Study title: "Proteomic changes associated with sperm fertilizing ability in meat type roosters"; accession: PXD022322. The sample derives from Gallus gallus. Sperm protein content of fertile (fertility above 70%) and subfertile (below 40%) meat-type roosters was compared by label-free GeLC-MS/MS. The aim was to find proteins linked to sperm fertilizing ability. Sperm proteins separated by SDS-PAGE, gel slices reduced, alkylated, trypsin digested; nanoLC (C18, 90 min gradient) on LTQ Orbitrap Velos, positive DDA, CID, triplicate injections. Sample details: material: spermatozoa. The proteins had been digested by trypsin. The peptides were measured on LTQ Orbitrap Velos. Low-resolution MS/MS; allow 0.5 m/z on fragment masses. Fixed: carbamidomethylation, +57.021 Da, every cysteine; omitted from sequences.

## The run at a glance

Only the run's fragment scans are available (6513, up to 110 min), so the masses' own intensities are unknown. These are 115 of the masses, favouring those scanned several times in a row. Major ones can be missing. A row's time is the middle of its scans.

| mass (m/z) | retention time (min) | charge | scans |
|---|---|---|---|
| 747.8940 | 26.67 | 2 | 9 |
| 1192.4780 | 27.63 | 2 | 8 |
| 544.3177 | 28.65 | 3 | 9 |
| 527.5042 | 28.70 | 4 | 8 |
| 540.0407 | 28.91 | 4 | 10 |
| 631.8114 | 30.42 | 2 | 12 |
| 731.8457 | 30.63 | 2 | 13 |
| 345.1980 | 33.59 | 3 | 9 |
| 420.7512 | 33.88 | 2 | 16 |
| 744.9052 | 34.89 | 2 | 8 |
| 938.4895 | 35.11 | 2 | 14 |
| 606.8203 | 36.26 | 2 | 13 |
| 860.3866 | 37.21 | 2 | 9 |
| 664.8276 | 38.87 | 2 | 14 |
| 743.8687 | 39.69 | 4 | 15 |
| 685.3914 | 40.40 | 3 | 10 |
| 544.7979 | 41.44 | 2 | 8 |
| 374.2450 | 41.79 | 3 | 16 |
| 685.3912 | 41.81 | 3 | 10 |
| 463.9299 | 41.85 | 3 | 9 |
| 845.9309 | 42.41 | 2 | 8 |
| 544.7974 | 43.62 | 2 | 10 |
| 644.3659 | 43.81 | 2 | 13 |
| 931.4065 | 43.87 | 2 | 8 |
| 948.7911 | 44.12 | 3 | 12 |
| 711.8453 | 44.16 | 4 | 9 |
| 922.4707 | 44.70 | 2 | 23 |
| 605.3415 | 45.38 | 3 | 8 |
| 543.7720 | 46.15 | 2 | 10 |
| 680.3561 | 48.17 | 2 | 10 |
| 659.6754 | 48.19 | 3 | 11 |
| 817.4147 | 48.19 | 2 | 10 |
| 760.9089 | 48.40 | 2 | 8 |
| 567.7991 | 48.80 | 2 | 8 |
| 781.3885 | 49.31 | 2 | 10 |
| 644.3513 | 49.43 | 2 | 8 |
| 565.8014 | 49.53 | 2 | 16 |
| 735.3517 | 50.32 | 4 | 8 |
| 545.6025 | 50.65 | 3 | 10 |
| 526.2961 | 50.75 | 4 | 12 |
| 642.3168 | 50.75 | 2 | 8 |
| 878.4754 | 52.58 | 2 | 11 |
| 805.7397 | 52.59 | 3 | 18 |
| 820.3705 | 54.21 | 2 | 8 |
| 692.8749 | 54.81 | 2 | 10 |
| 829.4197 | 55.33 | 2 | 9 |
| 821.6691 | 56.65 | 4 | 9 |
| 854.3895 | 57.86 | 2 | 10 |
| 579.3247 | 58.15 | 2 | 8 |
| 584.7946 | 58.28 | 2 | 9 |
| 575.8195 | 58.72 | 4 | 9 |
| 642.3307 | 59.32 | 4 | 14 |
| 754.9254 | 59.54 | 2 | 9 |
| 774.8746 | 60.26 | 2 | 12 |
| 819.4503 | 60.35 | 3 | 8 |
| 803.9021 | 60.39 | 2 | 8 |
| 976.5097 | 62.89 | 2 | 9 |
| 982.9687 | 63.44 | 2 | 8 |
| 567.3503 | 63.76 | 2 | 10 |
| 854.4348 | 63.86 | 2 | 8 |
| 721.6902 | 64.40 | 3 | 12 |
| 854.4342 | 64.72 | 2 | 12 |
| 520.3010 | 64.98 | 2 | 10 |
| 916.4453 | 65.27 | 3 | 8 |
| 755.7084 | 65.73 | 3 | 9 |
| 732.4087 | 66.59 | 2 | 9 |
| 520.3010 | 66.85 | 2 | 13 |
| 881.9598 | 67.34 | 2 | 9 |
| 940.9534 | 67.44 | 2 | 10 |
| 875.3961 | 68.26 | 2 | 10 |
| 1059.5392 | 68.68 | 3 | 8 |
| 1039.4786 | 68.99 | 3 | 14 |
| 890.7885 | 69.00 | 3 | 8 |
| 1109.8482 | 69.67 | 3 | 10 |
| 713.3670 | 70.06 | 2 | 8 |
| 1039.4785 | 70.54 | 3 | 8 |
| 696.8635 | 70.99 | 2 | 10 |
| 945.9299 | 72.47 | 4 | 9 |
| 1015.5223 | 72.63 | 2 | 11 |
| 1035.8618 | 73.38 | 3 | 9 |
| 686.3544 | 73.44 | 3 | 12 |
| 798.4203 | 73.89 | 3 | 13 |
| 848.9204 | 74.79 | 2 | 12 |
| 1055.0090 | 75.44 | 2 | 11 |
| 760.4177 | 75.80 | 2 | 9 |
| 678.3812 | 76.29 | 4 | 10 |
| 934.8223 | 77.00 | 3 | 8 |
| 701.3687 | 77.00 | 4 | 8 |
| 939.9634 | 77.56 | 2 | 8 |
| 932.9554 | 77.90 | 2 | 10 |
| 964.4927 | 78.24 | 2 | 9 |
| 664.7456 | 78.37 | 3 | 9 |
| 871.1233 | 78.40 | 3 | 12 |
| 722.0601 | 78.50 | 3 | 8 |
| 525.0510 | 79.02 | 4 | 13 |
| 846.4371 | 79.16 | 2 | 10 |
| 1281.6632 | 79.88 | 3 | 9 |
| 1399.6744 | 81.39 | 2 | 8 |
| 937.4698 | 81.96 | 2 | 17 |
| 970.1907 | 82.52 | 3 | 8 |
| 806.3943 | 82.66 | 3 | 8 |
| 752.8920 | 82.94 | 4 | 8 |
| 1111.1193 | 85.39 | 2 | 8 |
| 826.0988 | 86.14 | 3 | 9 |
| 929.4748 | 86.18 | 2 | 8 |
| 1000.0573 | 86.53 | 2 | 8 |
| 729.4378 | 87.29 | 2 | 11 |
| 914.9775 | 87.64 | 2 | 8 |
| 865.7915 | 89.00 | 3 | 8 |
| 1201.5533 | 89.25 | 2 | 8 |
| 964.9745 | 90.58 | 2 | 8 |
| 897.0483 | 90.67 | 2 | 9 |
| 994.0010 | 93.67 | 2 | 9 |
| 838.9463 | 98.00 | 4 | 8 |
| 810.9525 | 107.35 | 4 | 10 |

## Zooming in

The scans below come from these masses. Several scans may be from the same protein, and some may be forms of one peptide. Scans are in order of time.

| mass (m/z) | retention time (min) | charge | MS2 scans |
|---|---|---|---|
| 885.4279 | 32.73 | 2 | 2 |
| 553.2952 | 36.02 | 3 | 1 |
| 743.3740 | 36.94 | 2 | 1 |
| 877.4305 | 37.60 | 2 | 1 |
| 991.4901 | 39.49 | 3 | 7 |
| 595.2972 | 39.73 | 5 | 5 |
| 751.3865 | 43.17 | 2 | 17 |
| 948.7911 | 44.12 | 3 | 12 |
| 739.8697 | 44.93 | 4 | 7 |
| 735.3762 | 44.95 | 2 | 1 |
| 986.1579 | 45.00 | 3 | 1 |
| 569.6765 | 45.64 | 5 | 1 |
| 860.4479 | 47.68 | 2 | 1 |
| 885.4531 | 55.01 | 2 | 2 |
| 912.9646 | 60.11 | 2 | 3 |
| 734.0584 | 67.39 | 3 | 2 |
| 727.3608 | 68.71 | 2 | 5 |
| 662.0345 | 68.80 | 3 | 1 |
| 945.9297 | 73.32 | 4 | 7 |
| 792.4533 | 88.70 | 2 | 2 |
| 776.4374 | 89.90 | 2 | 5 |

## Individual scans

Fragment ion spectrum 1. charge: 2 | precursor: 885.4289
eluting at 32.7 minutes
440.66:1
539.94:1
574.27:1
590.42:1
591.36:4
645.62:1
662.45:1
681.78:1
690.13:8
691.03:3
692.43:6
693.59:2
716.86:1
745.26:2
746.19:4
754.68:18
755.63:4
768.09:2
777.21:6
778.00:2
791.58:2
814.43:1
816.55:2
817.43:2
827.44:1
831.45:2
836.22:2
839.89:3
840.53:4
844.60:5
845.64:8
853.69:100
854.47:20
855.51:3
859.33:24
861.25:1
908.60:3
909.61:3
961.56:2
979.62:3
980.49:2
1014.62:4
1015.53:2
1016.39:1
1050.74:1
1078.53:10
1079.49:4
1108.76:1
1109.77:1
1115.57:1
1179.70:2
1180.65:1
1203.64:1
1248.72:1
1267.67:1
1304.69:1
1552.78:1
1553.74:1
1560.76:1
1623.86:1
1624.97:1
Peak identities: 591.36: y6+; 692.43: y7+; 690.13: y13++; 754.68: y14++; 908.60: b7+; 979.62: b8+; 1078.53: b9+; 1552.78: b14+; 844.60: y9-H2O+; 845.64: y9-NH3+; 693.59: y7+ isotope; 980.49: b8+ isotope; 1079.49: b9+ isotope; 1553.74: b14+ isotope
Suggested sequence: M(+15.99)DENRFVAVTSTNAAK (firm, 99%)
From: Dihydropyrimidinase (DPYS, A0A8V0YK52)

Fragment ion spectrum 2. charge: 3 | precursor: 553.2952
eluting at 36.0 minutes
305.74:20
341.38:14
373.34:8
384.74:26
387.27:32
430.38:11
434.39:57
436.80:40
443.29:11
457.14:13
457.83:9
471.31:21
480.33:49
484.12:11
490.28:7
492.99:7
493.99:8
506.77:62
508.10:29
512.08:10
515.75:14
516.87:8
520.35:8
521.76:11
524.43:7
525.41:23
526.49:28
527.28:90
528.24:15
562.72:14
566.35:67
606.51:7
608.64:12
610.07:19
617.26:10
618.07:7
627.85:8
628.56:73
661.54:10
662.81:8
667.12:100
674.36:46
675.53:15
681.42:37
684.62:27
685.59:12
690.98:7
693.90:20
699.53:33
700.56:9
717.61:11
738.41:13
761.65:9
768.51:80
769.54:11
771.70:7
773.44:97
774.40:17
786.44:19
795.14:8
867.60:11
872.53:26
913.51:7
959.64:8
Peak identities: 430.38: y4+; 527.28: y5+; 628.56: y6+; 699.53: y7+; 786.44: y8+; 443.29: y9++; 492.99: y10++; 617.26: b5+; 674.36: b6+; 773.44: b7+; 387.27: b7++; 872.53: b8+; 436.80: b8++; 959.64: b9+; 480.33: b9++; 515.75: b10++; 566.35: b11++; 693.90: b14++; 471.31: b9-H2O++; 506.77: b10-H2O++; 528.24: y5+ isotope; 675.53: b6+ isotope; 700.56: y7+ isotope; 774.40: b7+ isotope
Suggested sequence: REPYAGVVSATPSAPR (firm, 99%)
From: Dihydropyrimidinase (DPYS, A0A8V0YK52)

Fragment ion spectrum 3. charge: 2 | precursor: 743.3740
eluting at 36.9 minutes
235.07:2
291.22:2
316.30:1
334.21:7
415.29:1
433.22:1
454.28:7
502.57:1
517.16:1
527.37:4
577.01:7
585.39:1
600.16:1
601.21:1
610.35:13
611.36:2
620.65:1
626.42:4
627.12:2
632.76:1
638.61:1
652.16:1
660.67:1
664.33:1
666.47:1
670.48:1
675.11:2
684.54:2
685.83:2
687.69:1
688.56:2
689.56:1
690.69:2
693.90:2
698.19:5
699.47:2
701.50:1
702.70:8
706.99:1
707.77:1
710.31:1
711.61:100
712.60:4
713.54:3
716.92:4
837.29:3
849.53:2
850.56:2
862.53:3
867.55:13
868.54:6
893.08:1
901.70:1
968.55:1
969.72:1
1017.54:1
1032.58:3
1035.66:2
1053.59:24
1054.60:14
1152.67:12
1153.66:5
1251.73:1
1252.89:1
Peak identities: 291.22: y3+; 454.28: y4+; 610.35: y6+; 867.55: y8+; 1053.59: y9+; 527.37: y9++; 1152.67: y10+; 577.01: y10++; 626.42: y11++; 334.21: b3+; 1032.58: b9+; 611.36: y6+ isotope; 868.54: y8+ isotope; 1054.60: y9+ isotope; 1153.66: y10+ isotope
Suggested sequence: M(+15.99)SVVWEKGVYSGK (firm, 99%)
From: Dihydropyrimidinase (DPYS, A0A8V0YK52)

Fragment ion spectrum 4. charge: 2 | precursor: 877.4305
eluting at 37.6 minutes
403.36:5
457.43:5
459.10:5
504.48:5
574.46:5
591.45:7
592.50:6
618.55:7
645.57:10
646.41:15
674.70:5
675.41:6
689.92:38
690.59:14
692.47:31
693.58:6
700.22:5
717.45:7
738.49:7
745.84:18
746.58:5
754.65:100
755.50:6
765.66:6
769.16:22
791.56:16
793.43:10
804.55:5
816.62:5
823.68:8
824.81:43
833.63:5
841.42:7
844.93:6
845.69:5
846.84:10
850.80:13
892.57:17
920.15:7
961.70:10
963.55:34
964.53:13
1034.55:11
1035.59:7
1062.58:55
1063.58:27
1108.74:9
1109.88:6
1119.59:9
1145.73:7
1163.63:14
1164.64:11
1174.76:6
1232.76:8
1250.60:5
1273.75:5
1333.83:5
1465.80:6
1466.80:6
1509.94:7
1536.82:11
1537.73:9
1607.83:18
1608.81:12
Against scan 1, this peptide measures about 16.00 Da lighter. The peaks in common include scan 1's y6+, y7+, y13++ and y14++. Shifted by that mass: scan 1's b7+ to 892.57, b8+ to 963.55, b9+ to 1062.58, b14+ to 1536.82.
Peak identities: 403.36: y4+; 504.48: y5+; 591.45: y6+; 692.47: y7+; 791.56: y8+; 961.70: y10+; 1108.74: y11+; 689.92: y13++; 754.65: y14++; 646.41: b5+; 793.43: b6+; 892.57: b7+; 963.55: b8+; 1062.58: b9+; 1163.63: b10+; 1250.60: b11+; 1465.80: b13+; 1536.82: b14+; 769.16: b14++; 1607.83: b15+; 574.46: y6-NH3+; 675.41: y7-NH3+; 1145.73: b10-H2O+; 1232.76: b11-H2O+; 1333.83: b12-H2O+; 693.58: y7+ isotope; 964.53: b8+ isotope; 1063.58: b9+ isotope; 1109.88: y11+ isotope; 1164.64: b10+ isotope; 1466.80: b13+ isotope; 1537.73: b14+ isotope; 1608.81: b15+ isotope
Suggested sequence: MDENRFVAVTSTNAAK (firm, 99%)
From: Dihydropyrimidinase (DPYS, A0A8V0YK52)

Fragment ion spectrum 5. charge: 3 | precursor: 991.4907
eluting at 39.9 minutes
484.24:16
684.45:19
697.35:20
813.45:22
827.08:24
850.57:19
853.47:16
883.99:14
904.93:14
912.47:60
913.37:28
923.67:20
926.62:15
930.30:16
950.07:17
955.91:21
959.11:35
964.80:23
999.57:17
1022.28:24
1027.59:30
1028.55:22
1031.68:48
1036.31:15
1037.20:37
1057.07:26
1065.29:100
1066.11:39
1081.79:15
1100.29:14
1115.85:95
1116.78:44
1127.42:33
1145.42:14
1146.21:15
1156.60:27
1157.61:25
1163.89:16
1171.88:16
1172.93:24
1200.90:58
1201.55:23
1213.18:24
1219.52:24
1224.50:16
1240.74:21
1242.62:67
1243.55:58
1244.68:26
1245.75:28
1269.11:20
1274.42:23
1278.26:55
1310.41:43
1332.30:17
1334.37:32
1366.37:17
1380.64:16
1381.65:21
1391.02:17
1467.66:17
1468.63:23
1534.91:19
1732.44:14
Peak identities: 484.24: y4+; 684.45: y6+; 813.45: y7+; 912.47: y8+; 1027.59: y9+; 1156.60: y10+; 1380.64: y12+; 1467.66: y13+; 923.67: y17++; 1036.31: y19++; 1065.29: y20++; 1115.85: y21++; 1200.90: y23++; 1274.42: y24++; 1366.37: y26++; 1127.42: b11+; 697.35: b14++; 1145.42: b22++; 1171.88: b23-H2O++ or y22++; 913.37: y8+ isotope; 1028.55: y9+ isotope
Suggested sequence: KLLAM(+15.99)GITGPEGHALSHSEDVEAEATHR (firm, 99%)
From: Dihydropyrimidinase (DPYS, A0A8V0YK52)

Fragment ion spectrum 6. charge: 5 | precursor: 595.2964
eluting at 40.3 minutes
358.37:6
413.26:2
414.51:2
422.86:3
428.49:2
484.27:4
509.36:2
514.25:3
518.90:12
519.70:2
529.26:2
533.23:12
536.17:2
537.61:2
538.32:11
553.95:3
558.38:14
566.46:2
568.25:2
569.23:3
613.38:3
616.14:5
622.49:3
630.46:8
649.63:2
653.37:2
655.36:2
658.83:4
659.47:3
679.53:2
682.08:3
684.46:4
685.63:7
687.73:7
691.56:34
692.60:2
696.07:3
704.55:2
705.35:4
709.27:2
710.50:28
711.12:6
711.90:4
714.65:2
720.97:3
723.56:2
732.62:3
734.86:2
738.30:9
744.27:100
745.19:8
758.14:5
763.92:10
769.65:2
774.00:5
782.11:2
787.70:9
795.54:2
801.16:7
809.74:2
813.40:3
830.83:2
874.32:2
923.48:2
Same neutral mass as scan 5, in a different charge state and at about the same time. Recurring here: scan 5's y4+, y6+ and y7+.
Peak identities: 413.26: y3+; 484.27: y4+; 684.46: y6+; 813.40: y7+; 691.56: y19+++; 710.50: y20+++; 744.27: y21+++; 630.46: b6+; 763.92: b22+++; 787.70: b23+++; 738.30: y21-H2O+++
Suggested sequence: KLLAM(+15.99)GITGPEGHALSHSEDVEAEATHR (firm, 98%)
From: Dihydropyrimidinase (DPYS, A0A8V0YK52)

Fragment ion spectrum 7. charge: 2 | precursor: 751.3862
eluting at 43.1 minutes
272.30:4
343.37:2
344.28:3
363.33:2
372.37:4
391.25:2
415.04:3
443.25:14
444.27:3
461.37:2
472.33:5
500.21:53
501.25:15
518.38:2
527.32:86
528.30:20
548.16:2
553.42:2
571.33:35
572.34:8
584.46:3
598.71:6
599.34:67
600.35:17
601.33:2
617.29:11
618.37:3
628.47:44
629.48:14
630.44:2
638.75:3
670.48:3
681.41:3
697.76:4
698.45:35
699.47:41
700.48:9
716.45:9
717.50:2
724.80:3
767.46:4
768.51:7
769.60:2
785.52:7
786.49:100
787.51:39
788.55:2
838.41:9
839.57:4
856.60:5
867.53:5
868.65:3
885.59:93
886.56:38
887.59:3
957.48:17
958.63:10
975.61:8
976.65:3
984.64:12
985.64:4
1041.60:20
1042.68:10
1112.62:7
Compared with scan 2, this peptide measures about 156.11 Da lighter. Recurring here: scan 2's y5+, y6+, y7+ and y8+. Moved by the same mass: scan 2's b5+ to 461.37 (b4+ here), b6+ to 518.38 (b5+ here), b7+ to 617.29 (b6+ here), b8+ to 716.45 (b7+ here).
Peak identities: 272.30: y2+; 343.37: y3+; 527.32: y5+; 628.47: y6+; 699.47: y7+; 786.49: y8+; 885.59: y9+; 984.64: y10+; 1041.60: y11+; 1112.62: y12+; 461.37: b4+; 518.38: b5+; 617.29: b6+; 716.45: b7+; 975.61: b10+; 681.41: y7-H2O+; 768.51: y8-H2O+; 867.53: y9-H2O+; 372.37: b3-H2O+; 443.25: b4-H2O+; 500.21: b5-H2O+; 599.34: b6-H2O+; 698.45: b7-H2O+; 785.52: b8-H2O+; 856.60: b9-H2O+; 957.48: b10-H2O+; 501.25: b5-H2O+ isotope; 528.30: y5+ isotope; 600.35: b6-H2O+ isotope; 618.37: b6+ isotope; 629.48: y6+ isotope; 700.48: y7+ isotope; 717.50: b7+ isotope; 769.60: y8-H2O+ isotope; 787.51: y8+ isotope; 868.65: y9-H2O+ isotope; 886.56: y9+ isotope; 958.63: b10-H2O+ isotope; 976.65: b10+ isotope; 985.64: y10+ isotope; 1042.68: y11+ isotope
Suggested sequence: EPYAGVVSATPSAPR (firm, 99%)
From: Dihydropyrimidinase (DPYS, A0A8V0YK52)

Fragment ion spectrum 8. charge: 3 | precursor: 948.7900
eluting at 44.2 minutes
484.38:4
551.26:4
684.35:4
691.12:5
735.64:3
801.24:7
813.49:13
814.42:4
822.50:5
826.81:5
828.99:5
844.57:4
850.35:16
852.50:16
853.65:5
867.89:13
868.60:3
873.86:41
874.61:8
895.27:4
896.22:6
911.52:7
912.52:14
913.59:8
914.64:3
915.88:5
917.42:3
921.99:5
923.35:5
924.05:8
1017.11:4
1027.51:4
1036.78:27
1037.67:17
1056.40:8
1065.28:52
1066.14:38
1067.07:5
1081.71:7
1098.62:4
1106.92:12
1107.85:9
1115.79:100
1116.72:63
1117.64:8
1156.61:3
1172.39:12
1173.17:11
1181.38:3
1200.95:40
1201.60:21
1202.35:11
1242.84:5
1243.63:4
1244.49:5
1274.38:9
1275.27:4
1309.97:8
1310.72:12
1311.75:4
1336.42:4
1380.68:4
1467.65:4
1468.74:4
Relative to scan 5, the neutral mass is about 128.10 Da lighter. Recurring here: scan 5's y12+, y13+, y17++, y19++, y20++, y21++, y23++ and y24++.
Peak identities: 684.35: y6+; 813.49: y7+; 912.52: y8+; 1027.51: y9+; 1156.61: y10+; 1380.68: y12+; 1467.65: y13+; 923.35: y17++; 1036.78: y19++; 1065.28: y20++; 1115.79: y21++; 1200.95: y23++; 1274.38: y24++; 1309.97: y25++; 873.86: y25+++; 852.50: b9-H2O+; 1172.39: y22++ or b23-H2O++; 814.42: y7+ isotope; 853.65: b9-H2O+ isotope; 913.59: y8+ isotope; 1468.74: y13+ isotope
Suggested sequence: LLAM(+15.99)GITGPEGHALSHSEDVEAEATHR (firm, 99%)
From: Dihydropyrimidinase (DPYS, A0A8V0YK52)

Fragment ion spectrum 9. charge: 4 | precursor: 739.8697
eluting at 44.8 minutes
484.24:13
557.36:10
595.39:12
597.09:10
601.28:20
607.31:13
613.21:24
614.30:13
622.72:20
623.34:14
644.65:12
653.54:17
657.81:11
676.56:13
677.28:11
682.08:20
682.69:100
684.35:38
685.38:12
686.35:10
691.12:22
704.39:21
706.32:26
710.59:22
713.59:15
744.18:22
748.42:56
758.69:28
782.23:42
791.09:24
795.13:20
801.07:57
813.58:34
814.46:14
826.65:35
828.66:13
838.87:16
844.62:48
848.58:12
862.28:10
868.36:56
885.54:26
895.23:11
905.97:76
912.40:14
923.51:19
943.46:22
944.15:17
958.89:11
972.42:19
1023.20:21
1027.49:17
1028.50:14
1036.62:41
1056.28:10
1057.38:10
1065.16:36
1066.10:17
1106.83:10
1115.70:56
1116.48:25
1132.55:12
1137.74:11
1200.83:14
Relative to scan 6, this peptide measures about 16.00 Da lighter. The peaks in common include scan 6's y4+, y6+ and y7+.
Peak identities: 484.24: y4+; 613.21: y5+; 684.35: y6+; 813.58: y7+; 912.40: y8+; 1027.49: y9+; 791.09: y14++; 826.65: y15++; 895.23: y16++; 923.51: y17++; 1036.62: y19++; 1065.16: y20++; 1115.70: y21++; 1200.83: y23++; 801.07: y23+++; 844.62: y24+++; 868.36: y25+++; 905.97: y26+++; 557.36: b5+; 828.66: b8+; 885.54: b9+; 1023.20: b20++; 682.69: b20+++; 685.38: y6+ isotope; 814.46: y7+ isotope; 1028.50: y9+ isotope
Suggested sequence: KLLAMGITGPEGHALSHSEDVEAEATHR (firm, 99%)
From: Dihydropyrimidinase (DPYS, A0A8V0YK52)

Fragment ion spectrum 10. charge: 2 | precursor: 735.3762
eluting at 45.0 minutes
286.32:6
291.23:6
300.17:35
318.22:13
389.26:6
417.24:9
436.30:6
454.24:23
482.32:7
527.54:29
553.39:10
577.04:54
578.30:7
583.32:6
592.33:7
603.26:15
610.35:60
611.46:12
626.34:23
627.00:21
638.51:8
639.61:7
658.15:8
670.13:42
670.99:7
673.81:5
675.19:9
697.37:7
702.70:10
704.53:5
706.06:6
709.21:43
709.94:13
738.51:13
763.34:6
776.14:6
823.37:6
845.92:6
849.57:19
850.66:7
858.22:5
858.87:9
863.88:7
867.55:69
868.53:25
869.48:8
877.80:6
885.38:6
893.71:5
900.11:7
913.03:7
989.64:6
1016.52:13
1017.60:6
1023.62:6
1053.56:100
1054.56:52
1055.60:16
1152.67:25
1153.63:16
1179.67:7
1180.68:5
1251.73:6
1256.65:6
Against scan 3, the neutral mass is about 16.00 Da lighter. Recurring here: that scan's y4+, y6+, y8+, y9+, y9++, y10+, y10++ and y11++. Shifted by that mass: that scan's b3+ to 318.22, b9+ to 1016.52.
Peak identities: 291.23: y3+; 454.24: y4+; 553.39: y5+; 610.35: y6+; 738.51: y7+; 867.55: y8+; 1053.56: y9+; 527.54: y9++; 1152.67: y10+; 577.04: y10++; 1251.73: y11+; 626.34: y11++; 670.13: y12++; 318.22: b3+; 417.24: b4+; 603.26: b5+; 1016.52: b9+; 1179.67: b10+; 436.30: y4-H2O+; 592.33: y6-H2O+; 849.57: y8-H2O+; 300.17: b3-H2O+; 389.26: a4+; 611.46: y6+ isotope; 850.66: y8-H2O+ isotope; 868.53: y8+ isotope; 1017.60: b9+ isotope; 1054.56: y9+ isotope; 1153.63: y10+ isotope; 1180.68: b10+ isotope
Suggested sequence: MSVVWEKGVYSGK (firm, 99%)
From: Dihydropyrimidinase (DPYS, A0A8V0YK52)

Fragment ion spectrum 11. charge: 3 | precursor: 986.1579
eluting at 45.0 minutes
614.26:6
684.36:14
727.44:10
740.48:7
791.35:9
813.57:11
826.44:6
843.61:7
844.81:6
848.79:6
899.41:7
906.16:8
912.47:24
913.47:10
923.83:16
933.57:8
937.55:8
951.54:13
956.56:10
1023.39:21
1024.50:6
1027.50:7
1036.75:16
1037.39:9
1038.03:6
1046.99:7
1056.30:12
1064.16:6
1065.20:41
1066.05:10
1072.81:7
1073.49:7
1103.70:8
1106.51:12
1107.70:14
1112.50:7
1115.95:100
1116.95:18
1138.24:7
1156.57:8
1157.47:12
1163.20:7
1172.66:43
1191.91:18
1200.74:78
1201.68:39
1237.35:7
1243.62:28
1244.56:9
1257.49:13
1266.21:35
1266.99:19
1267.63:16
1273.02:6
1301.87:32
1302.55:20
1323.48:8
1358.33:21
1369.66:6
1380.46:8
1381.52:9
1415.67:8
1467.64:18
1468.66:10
Same neutral mass as scan 9, in a different charge state and at about the same time. Recurring here: that scan's y14++, y15++, y17++, y19++, y20++, y21++, y23++ and y26+++.
Peak identities: 684.36: y6+; 813.57: y7+; 912.47: y8+; 1027.50: y9+; 1156.57: y10+; 1243.62: y11+; 1380.46: y12+; 1467.64: y13+; 791.35: y14++; 826.44: y15++; 923.83: y17++; 1036.75: y19++; 1065.20: y20++; 1115.95: y21++; 1200.74: y23++; 1266.21: y24++; 1301.87: y25++; 1358.33: y26++; 906.16: y26+++; 614.26: b6+; 727.44: b7+; 1023.39: b20++; 1072.81: b21++; 1237.35: b24++; 1323.48: b26++; 956.56: b19-H2O++; 913.47: y8+ isotope; 1244.56: y11+ isotope; 1468.66: y13+ isotope
Suggested sequence: KLLAMGITGPEGHALSHSEDVEAEATHR (firm, 99%)
From: Dihydropyrimidinase (DPYS, A0A8V0YK52)

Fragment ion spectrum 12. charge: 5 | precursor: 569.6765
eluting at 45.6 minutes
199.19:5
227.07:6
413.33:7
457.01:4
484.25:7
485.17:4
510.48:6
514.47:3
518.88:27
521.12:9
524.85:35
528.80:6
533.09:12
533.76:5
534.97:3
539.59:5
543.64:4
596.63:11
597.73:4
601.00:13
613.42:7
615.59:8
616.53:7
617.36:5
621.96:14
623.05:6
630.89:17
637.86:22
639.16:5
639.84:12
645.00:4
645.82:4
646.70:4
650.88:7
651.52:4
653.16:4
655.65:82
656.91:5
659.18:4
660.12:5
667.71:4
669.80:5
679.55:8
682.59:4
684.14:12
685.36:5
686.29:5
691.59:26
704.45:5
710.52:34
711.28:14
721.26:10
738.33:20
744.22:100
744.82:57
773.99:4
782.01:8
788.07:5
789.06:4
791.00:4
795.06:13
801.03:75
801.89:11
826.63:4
Against scan 6, this peptide measures about 128.10 Da lighter. Recurring here: that scan's y3+, y6+, y19+++, y20+++ and y21+++. Moved by the same mass, divided by the ion's charge: scan 6's b22+++ to 721.26 (b21+++ here), b23+++ to 744.82 (b22+++ here).
Peak identities: 413.33: y3+; 684.14: y6+; 791.00: y14++; 691.59: y19+++; 710.52: y20+++; 744.22: y21+++; 801.03: y23+++; 227.07: b2+; 721.26: b21+++; 744.82: b22+++; 199.19: a2+
Suggested sequence: LLAM(+15.99)GITGPEGHALSHSEDVEAEATHR (firm, 99%)
From: Dihydropyrimidinase (DPYS, A0A8V0YK52)

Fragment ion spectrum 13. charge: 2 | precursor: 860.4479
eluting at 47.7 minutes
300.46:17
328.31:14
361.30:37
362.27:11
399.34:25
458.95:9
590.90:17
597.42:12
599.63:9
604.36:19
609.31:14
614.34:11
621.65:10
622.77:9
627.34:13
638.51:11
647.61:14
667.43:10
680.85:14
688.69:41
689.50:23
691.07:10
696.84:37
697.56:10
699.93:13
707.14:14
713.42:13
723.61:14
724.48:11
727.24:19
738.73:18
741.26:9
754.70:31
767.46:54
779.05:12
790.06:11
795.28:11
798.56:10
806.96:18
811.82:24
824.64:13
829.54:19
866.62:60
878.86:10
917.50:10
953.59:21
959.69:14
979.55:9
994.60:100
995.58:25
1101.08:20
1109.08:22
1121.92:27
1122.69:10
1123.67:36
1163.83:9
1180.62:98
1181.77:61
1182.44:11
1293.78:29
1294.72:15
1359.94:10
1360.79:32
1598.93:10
Peak identities: 361.30: y3+; 604.36: y5+; 767.46: y6+; 866.62: y7+; 994.60: y8+; 1123.67: y9+; 1180.62: y10+; 590.90: y10++; 1293.78: y11+; 647.61: y11++; 696.84: y12++; 754.70: y13++; 328.31: b3+; 597.42: b6+; 953.59: b9+; 1359.94: b12+; 399.34: a4+; 362.27: y3+ isotope; 995.58: y8+ isotope; 1181.77: y10+ isotope; 1294.72: y11+ isotope
Suggested sequence: IVDVIGEKVYQDGER (firm, 99%)
From: cAMP-dependent protein kinase type II regulatory subunit (PRKAR2A, A0A8V0Z8R3)

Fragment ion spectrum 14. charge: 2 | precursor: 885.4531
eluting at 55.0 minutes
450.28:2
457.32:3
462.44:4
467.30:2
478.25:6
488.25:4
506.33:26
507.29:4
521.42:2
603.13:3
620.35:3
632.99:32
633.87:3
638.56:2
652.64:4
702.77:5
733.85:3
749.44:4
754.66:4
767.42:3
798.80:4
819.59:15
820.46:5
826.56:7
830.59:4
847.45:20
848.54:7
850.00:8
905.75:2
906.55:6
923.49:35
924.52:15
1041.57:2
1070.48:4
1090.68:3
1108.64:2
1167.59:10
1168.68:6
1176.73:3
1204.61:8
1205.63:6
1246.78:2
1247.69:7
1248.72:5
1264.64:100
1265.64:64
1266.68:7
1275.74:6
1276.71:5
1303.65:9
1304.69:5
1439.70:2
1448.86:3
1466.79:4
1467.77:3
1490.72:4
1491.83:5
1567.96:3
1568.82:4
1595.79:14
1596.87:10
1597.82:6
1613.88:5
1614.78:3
Peak identities: 467.30: y3+; 826.56: y6+; 923.49: y7+; 1070.48: y8+; 1167.59: y9+; 1264.64: y10+; 632.99: y10++; 506.33: b4+; 847.45: b7+; 1041.57: b9+; 1204.61: b10+; 1303.65: b11+; 1466.79: b12+; 1595.79: b13+; 450.28: y3-NH3+; 1247.69: y10-NH3+; 1490.72: y12-NH3+; 488.25: b4-H2O+; 1448.86: b12-H2O+; 478.25: a4+; 1275.74: a11+; 507.29: b4+ isotope; 848.54: b7+ isotope; 924.52: y7+ isotope; 1168.68: y9+ isotope; 1205.63: b10+ isotope; 1248.72: y10-NH3+ isotope; 1265.64: y10+ isotope; 1304.69: b11+ isotope; 1467.77: b12+ isotope; 1491.83: y12-NH3+ isotope; 1596.87: b13+ isotope
Suggested sequence: YVSRPPFPPYVYER (firm, 99%)
From: Dihydropyrimidinase (DPYS, A0A8V0YK52)

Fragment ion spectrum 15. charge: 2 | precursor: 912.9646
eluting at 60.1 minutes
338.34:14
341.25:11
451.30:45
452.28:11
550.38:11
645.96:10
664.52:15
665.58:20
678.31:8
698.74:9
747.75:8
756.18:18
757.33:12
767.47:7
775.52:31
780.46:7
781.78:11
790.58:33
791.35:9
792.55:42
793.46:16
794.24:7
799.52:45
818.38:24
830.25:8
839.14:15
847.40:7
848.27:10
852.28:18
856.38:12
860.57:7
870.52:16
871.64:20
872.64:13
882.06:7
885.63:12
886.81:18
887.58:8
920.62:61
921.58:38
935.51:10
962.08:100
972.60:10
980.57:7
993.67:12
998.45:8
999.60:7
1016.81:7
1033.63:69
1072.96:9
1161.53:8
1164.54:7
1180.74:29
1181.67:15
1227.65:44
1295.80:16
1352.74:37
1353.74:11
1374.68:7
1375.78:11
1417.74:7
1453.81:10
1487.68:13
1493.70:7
Peak identities: 338.34: y2+; 451.30: y3+; 550.38: y4+; 664.52: y5+; 792.55: y6+; 920.62: y7+; 1180.74: y9+; 1295.80: y10+; 1352.74: y11+; 1453.81: y12+; 756.18: y13++; 799.52: y14++; 1161.53: b11+; 1374.68: b13+; 1016.81: y8-NH3+; 790.58: y14-H2O++; 775.52: y6-NH3+ or b8-NH3+; 1033.63: y8+ or b10+; 452.28: y3+ isotope; 793.46: y6+ isotope; 921.58: y7+ isotope; 1181.67: y9+ isotope; 1353.74: y11+ isotope
Suggested sequence: INSGTGDFIQQNVIYR (firm, 99%)
From: Tectonic family member 2 (TCTN2, A0A8V0ZU31)

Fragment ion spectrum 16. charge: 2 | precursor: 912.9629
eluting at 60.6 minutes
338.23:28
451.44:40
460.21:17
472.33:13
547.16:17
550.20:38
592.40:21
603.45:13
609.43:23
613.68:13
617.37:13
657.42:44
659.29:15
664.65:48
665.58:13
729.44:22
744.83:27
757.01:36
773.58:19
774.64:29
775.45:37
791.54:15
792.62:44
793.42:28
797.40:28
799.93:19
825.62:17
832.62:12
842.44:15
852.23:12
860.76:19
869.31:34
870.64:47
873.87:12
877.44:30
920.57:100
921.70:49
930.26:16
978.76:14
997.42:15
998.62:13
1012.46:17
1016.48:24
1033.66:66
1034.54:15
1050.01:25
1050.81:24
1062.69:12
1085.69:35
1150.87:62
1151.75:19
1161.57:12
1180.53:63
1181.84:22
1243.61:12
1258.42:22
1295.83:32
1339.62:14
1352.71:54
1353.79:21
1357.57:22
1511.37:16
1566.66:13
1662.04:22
Same precursor as scan 15. Shared peaks include that scan's y3+, y4+, y5+, y6+, y7+, y9+, y10+ and y11+.
Peak identities: 338.23: y2+; 451.44: y3+; 550.20: y4+; 664.65: y5+; 792.62: y6+; 920.57: y7+; 1033.66: y8+; 1180.53: y9+; 1295.83: y10+; 1352.71: y11+; 1161.57: b11+; 1016.48: b10-NH3+; 617.37: a7+; 774.64: y6-H2O+ or b8-H2O+; 775.45: b8-NH3+ or y6-NH3+; 665.58: y5+ isotope; 793.42: y6+ isotope; 921.70: y7+ isotope; 1034.54: y8+ isotope; 1353.79: y11+ isotope
Suggested sequence: INSGTGDFIQQNVIYR (firm, 99%)
From: Tectonic family member 2 (TCTN2, A0A8V0ZU31)

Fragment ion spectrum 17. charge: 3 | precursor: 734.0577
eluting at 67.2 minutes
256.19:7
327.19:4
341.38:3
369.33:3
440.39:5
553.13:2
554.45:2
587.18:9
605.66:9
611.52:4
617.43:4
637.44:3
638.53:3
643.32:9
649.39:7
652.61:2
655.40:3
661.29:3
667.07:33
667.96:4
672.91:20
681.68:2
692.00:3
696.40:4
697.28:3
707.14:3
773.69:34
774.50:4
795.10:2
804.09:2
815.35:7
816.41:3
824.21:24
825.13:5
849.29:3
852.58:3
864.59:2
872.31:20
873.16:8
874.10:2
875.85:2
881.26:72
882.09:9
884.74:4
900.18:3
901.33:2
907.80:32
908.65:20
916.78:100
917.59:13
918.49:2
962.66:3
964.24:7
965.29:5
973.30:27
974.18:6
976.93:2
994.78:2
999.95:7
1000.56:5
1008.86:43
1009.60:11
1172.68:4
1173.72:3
Peak identities: 617.43: y5+; 962.66: y8+; 1172.68: y10+; 587.18: y10++; 667.07: y11++; 773.69: y13++; 824.21: y14++; 881.26: y15++; 916.78: y16++; 973.30: y17++; 1008.86: y18++; 672.91: y18+++; 256.19: b3+; 369.33: b4+; 440.39: b5+; 655.40: b7+; 637.44: b7-H2O+; 605.66: y16-H2O+++ or y16-NH3+++; 872.31: y15-H2O++ or y15-NH3++; 1173.72: y10+ isotope
Suggested sequence: AIAIANTVNCPLFVVHVM(+15.99)SK (firm, 98%)
From: Dihydropyrimidinase (DPYS, A0A8V0YK52)

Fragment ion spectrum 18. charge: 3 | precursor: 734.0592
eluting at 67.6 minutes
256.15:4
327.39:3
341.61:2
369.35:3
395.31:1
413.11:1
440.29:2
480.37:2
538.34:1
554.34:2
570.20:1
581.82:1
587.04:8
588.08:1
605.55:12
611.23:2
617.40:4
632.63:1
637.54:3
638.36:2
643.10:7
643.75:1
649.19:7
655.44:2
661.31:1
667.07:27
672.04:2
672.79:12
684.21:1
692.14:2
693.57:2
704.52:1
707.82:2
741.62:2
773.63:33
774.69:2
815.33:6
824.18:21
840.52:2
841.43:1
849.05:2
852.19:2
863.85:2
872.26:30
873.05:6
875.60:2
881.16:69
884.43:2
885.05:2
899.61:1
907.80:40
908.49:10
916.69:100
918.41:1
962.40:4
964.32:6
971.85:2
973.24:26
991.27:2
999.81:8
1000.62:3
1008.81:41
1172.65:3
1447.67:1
The same precursor as scan 17 and at about the same time. Recurring here: that scan's y11++, y13++, y14++, y15++, y16++, y17++, y18++ and y18+++.
Peak identities: 617.40: y5+; 962.40: y8+; 1172.65: y10+; 587.04: y10++; 667.07: y11++; 773.63: y13++; 824.18: y14++; 881.16: y15++; 916.69: y16++; 973.24: y17++; 649.19: y17+++; 1008.81: y18++; 672.79: y18+++; 256.15: b3+; 369.35: b4+; 440.29: b5+; 554.34: b6+; 605.55: y16-H2O+++; 999.81: y18-H2O++; 637.54: b7-H2O+; 840.52: a9+
Suggested sequence: AIAIANTVNCPLFVVHVM(+15.99)SK (firm, 99%)
From: Dihydropyrimidinase (DPYS, A0A8V0YK52)

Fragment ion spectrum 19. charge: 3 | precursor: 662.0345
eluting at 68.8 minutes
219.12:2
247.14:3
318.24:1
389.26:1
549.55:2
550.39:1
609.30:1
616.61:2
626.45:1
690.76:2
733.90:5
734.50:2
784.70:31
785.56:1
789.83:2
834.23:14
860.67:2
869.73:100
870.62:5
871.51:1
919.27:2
Peak identities: 733.90: y13++; 784.70: y14++; 834.23: y15++; 869.73: y16++; 919.27: y17++; 247.14: b2+; 789.83: b15++; 860.67: y16-H2O++
Suggested sequence: FVAVTSTNAAKIFNLYPK (good, 90%)
From: Dihydropyrimidinase (DPYS, A0A8V0YK52)

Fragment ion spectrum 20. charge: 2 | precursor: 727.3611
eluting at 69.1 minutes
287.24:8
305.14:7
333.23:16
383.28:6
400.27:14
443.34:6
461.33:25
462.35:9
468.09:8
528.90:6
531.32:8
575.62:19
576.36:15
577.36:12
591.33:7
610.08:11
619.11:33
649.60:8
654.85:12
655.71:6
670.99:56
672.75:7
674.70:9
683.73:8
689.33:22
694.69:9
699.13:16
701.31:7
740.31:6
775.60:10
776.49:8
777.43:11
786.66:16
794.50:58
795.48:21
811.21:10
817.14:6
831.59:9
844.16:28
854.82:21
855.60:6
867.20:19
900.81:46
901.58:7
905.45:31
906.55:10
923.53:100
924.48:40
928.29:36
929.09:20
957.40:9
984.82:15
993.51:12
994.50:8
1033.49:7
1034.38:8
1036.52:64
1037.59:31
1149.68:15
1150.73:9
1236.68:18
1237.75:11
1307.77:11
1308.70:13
Peak identities: 333.23: y2+; 461.33: y3+; 576.36: y4+; 794.50: y6+; 923.53: y7+; 1036.52: y8+; 1149.68: y9+; 575.62: y9++; 1236.68: y10+; 619.11: y10++; 699.13: y11++; 305.14: b3+; 531.32: b5+; 993.51: b9+; 1307.77: b11+; 443.34: y3-H2O+; 777.43: y6-NH3+; 287.24: b3-H2O+; 400.27: b4-H2O+; 462.35: y3+ isotope; 795.48: y6+ isotope; 924.48: y7+ isotope; 994.50: b9+ isotope; 1037.59: y8+ isotope; 1150.73: y9+ isotope; 1237.75: y10+ isotope
Suggested sequence: GCSLIEAFDKWK (firm, 99%)
From: Dihydropyrimidinase (DPYS, A0A8V0YK52)

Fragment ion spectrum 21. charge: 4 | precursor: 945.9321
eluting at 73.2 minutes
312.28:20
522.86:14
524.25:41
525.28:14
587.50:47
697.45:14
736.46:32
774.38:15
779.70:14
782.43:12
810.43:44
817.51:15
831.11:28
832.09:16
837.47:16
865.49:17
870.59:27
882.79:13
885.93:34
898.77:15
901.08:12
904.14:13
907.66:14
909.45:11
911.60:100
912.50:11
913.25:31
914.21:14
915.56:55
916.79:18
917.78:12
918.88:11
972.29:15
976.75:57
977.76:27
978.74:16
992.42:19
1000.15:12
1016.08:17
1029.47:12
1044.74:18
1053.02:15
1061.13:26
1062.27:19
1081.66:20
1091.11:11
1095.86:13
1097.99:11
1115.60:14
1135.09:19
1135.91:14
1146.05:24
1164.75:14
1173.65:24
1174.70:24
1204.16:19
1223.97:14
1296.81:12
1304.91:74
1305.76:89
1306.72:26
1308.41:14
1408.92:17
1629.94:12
Peak identities: -
Suggested sequence: not identified

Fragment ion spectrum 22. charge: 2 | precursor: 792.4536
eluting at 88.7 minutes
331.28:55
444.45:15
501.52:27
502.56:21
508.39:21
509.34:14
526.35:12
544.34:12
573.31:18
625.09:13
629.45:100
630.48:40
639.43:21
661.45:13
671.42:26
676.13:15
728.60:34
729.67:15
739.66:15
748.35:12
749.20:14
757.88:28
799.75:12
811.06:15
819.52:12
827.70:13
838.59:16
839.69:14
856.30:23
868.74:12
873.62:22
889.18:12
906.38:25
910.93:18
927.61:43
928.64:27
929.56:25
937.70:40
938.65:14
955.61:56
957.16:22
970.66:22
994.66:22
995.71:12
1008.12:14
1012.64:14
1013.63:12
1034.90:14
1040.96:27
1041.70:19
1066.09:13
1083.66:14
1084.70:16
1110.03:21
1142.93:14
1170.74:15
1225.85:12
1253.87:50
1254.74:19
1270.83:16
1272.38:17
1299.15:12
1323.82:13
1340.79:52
Peak identities: 331.28: y3+; 444.45: y4+; 501.52: y5+; 629.45: y7+; 728.60: y8+; 799.75: y9+; 927.61: y10+; 1270.83: y13+; 749.20: y15++; 544.34: b5+; 955.61: b9+; 1012.64: b10+; 1083.66: b11+; 1253.87: b13+; 1340.79: b14+; 526.35: b5-H2O+; 639.43: b6-H2O+; 838.59: b8-H2O+; 937.70: b9-H2O+; 994.66: b10-H2O+; 1323.82: b14-NH3+; 630.48: y7+ isotope; 729.67: y8+ isotope; 928.64: y10+ isotope; 995.71: b10-H2O+ isotope; 1254.74: b13+ isotope
Suggested sequence: SILTELQAVGAGLSPK (firm, 99%)
From: Xaa-Pro aminopeptidase 1 (XPNPEP1, A0A8V0ZD89)

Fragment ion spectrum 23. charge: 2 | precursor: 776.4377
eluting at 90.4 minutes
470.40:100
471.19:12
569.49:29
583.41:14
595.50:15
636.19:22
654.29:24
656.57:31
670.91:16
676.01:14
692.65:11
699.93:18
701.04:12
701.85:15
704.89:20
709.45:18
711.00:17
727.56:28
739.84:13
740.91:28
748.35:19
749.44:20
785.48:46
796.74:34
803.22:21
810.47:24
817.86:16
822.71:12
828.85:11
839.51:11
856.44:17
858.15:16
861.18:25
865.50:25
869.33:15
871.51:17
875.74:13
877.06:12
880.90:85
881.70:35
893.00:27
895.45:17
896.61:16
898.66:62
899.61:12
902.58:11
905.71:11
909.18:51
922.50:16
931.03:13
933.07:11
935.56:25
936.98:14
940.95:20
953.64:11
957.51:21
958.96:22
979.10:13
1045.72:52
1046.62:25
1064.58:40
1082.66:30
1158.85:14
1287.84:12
Peak identities: 470.40: y4+; 569.49: y5+; 656.57: y6+; 785.48: y7+; 898.66: y8+; 1045.72: y9+; 1158.85: y10+; 1287.84: y11+; 654.29: b5+; 1082.66: b9+; 749.44: b6-H2O+; 1064.58: b9-H2O+; 899.61: y8+ isotope; 1046.62: y9+ isotope
Suggested sequence: TYELFIESVPLLK (firm, 99%)
From: cAMP-dependent protein kinase type II regulatory subunit (PRKAR2A, A0A8V0Z8R3)

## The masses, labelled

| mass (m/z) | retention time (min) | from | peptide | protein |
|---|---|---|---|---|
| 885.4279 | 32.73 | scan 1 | M(+15.99)DENRFVAVTSTNAAK | DPYS |
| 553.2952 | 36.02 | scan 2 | REPYAGVVSATPSAPR | DPYS |
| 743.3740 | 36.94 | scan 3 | M(+15.99)SVVWEKGVYSGK | DPYS |
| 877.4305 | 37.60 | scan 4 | MDENRFVAVTSTNAAK | DPYS |
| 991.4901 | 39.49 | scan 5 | KLLAM(+15.99)GITGPEGHALSHSEDVEAEATHR | DPYS |
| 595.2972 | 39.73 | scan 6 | KLLAM(+15.99)GITGPEGHALSHSEDVEAEATHR | DPYS |
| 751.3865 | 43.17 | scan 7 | EPYAGVVSATPSAPR | DPYS |
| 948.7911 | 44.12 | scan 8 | LLAM(+15.99)GITGPEGHALSHSEDVEAEATHR | DPYS |
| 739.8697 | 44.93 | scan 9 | KLLAMGITGPEGHALSHSEDVEAEATHR | DPYS |
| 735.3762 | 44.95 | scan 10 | MSVVWEKGVYSGK | DPYS |
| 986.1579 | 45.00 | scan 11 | KLLAMGITGPEGHALSHSEDVEAEATHR | DPYS |
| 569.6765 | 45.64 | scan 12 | LLAM(+15.99)GITGPEGHALSHSEDVEAEATHR | DPYS |
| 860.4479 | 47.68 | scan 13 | IVDVIGEKVYQDGER | PRKAR2A |
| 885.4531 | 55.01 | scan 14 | YVSRPPFPPYVYER | DPYS |
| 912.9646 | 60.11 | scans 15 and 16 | INSGTGDFIQQNVIYR | TCTN2 |
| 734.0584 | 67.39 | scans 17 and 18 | AIAIANTVNCPLFVVHVM(+15.99)SK | DPYS |
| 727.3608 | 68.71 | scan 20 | GCSLIEAFDKWK | DPYS |
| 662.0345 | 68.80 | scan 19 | FVAVTSTNAAKIFNLYPK | DPYS |
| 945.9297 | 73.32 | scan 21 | unlabelled | - |
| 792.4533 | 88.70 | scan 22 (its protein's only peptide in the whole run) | SILTELQAVGAGLSPK | XPNPEP1 (rests on one peptide) |
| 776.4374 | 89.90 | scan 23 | TYELFIESVPLLK | PRKAR2A |

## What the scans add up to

- Scans 1, 2, 3, 4, 5, 6, 7, 8, 9, 10, 11, 12, 14, 17, 18, 19 and 20: 10 peptides of Dihydropyrimidinase (DPYS, A0A8V0YK52). These scans cover residues 152-163, 250-297, 401-436, 507-520 and 535-550 of its 550 residues.
- Scans 13 and 23: 2 peptides of cAMP-dependent protein kinase type II regulatory subunit (PRKAR2A, A0A8V0Z8R3). These scans cover residues 248-260 and 270-284 of its 389 residues.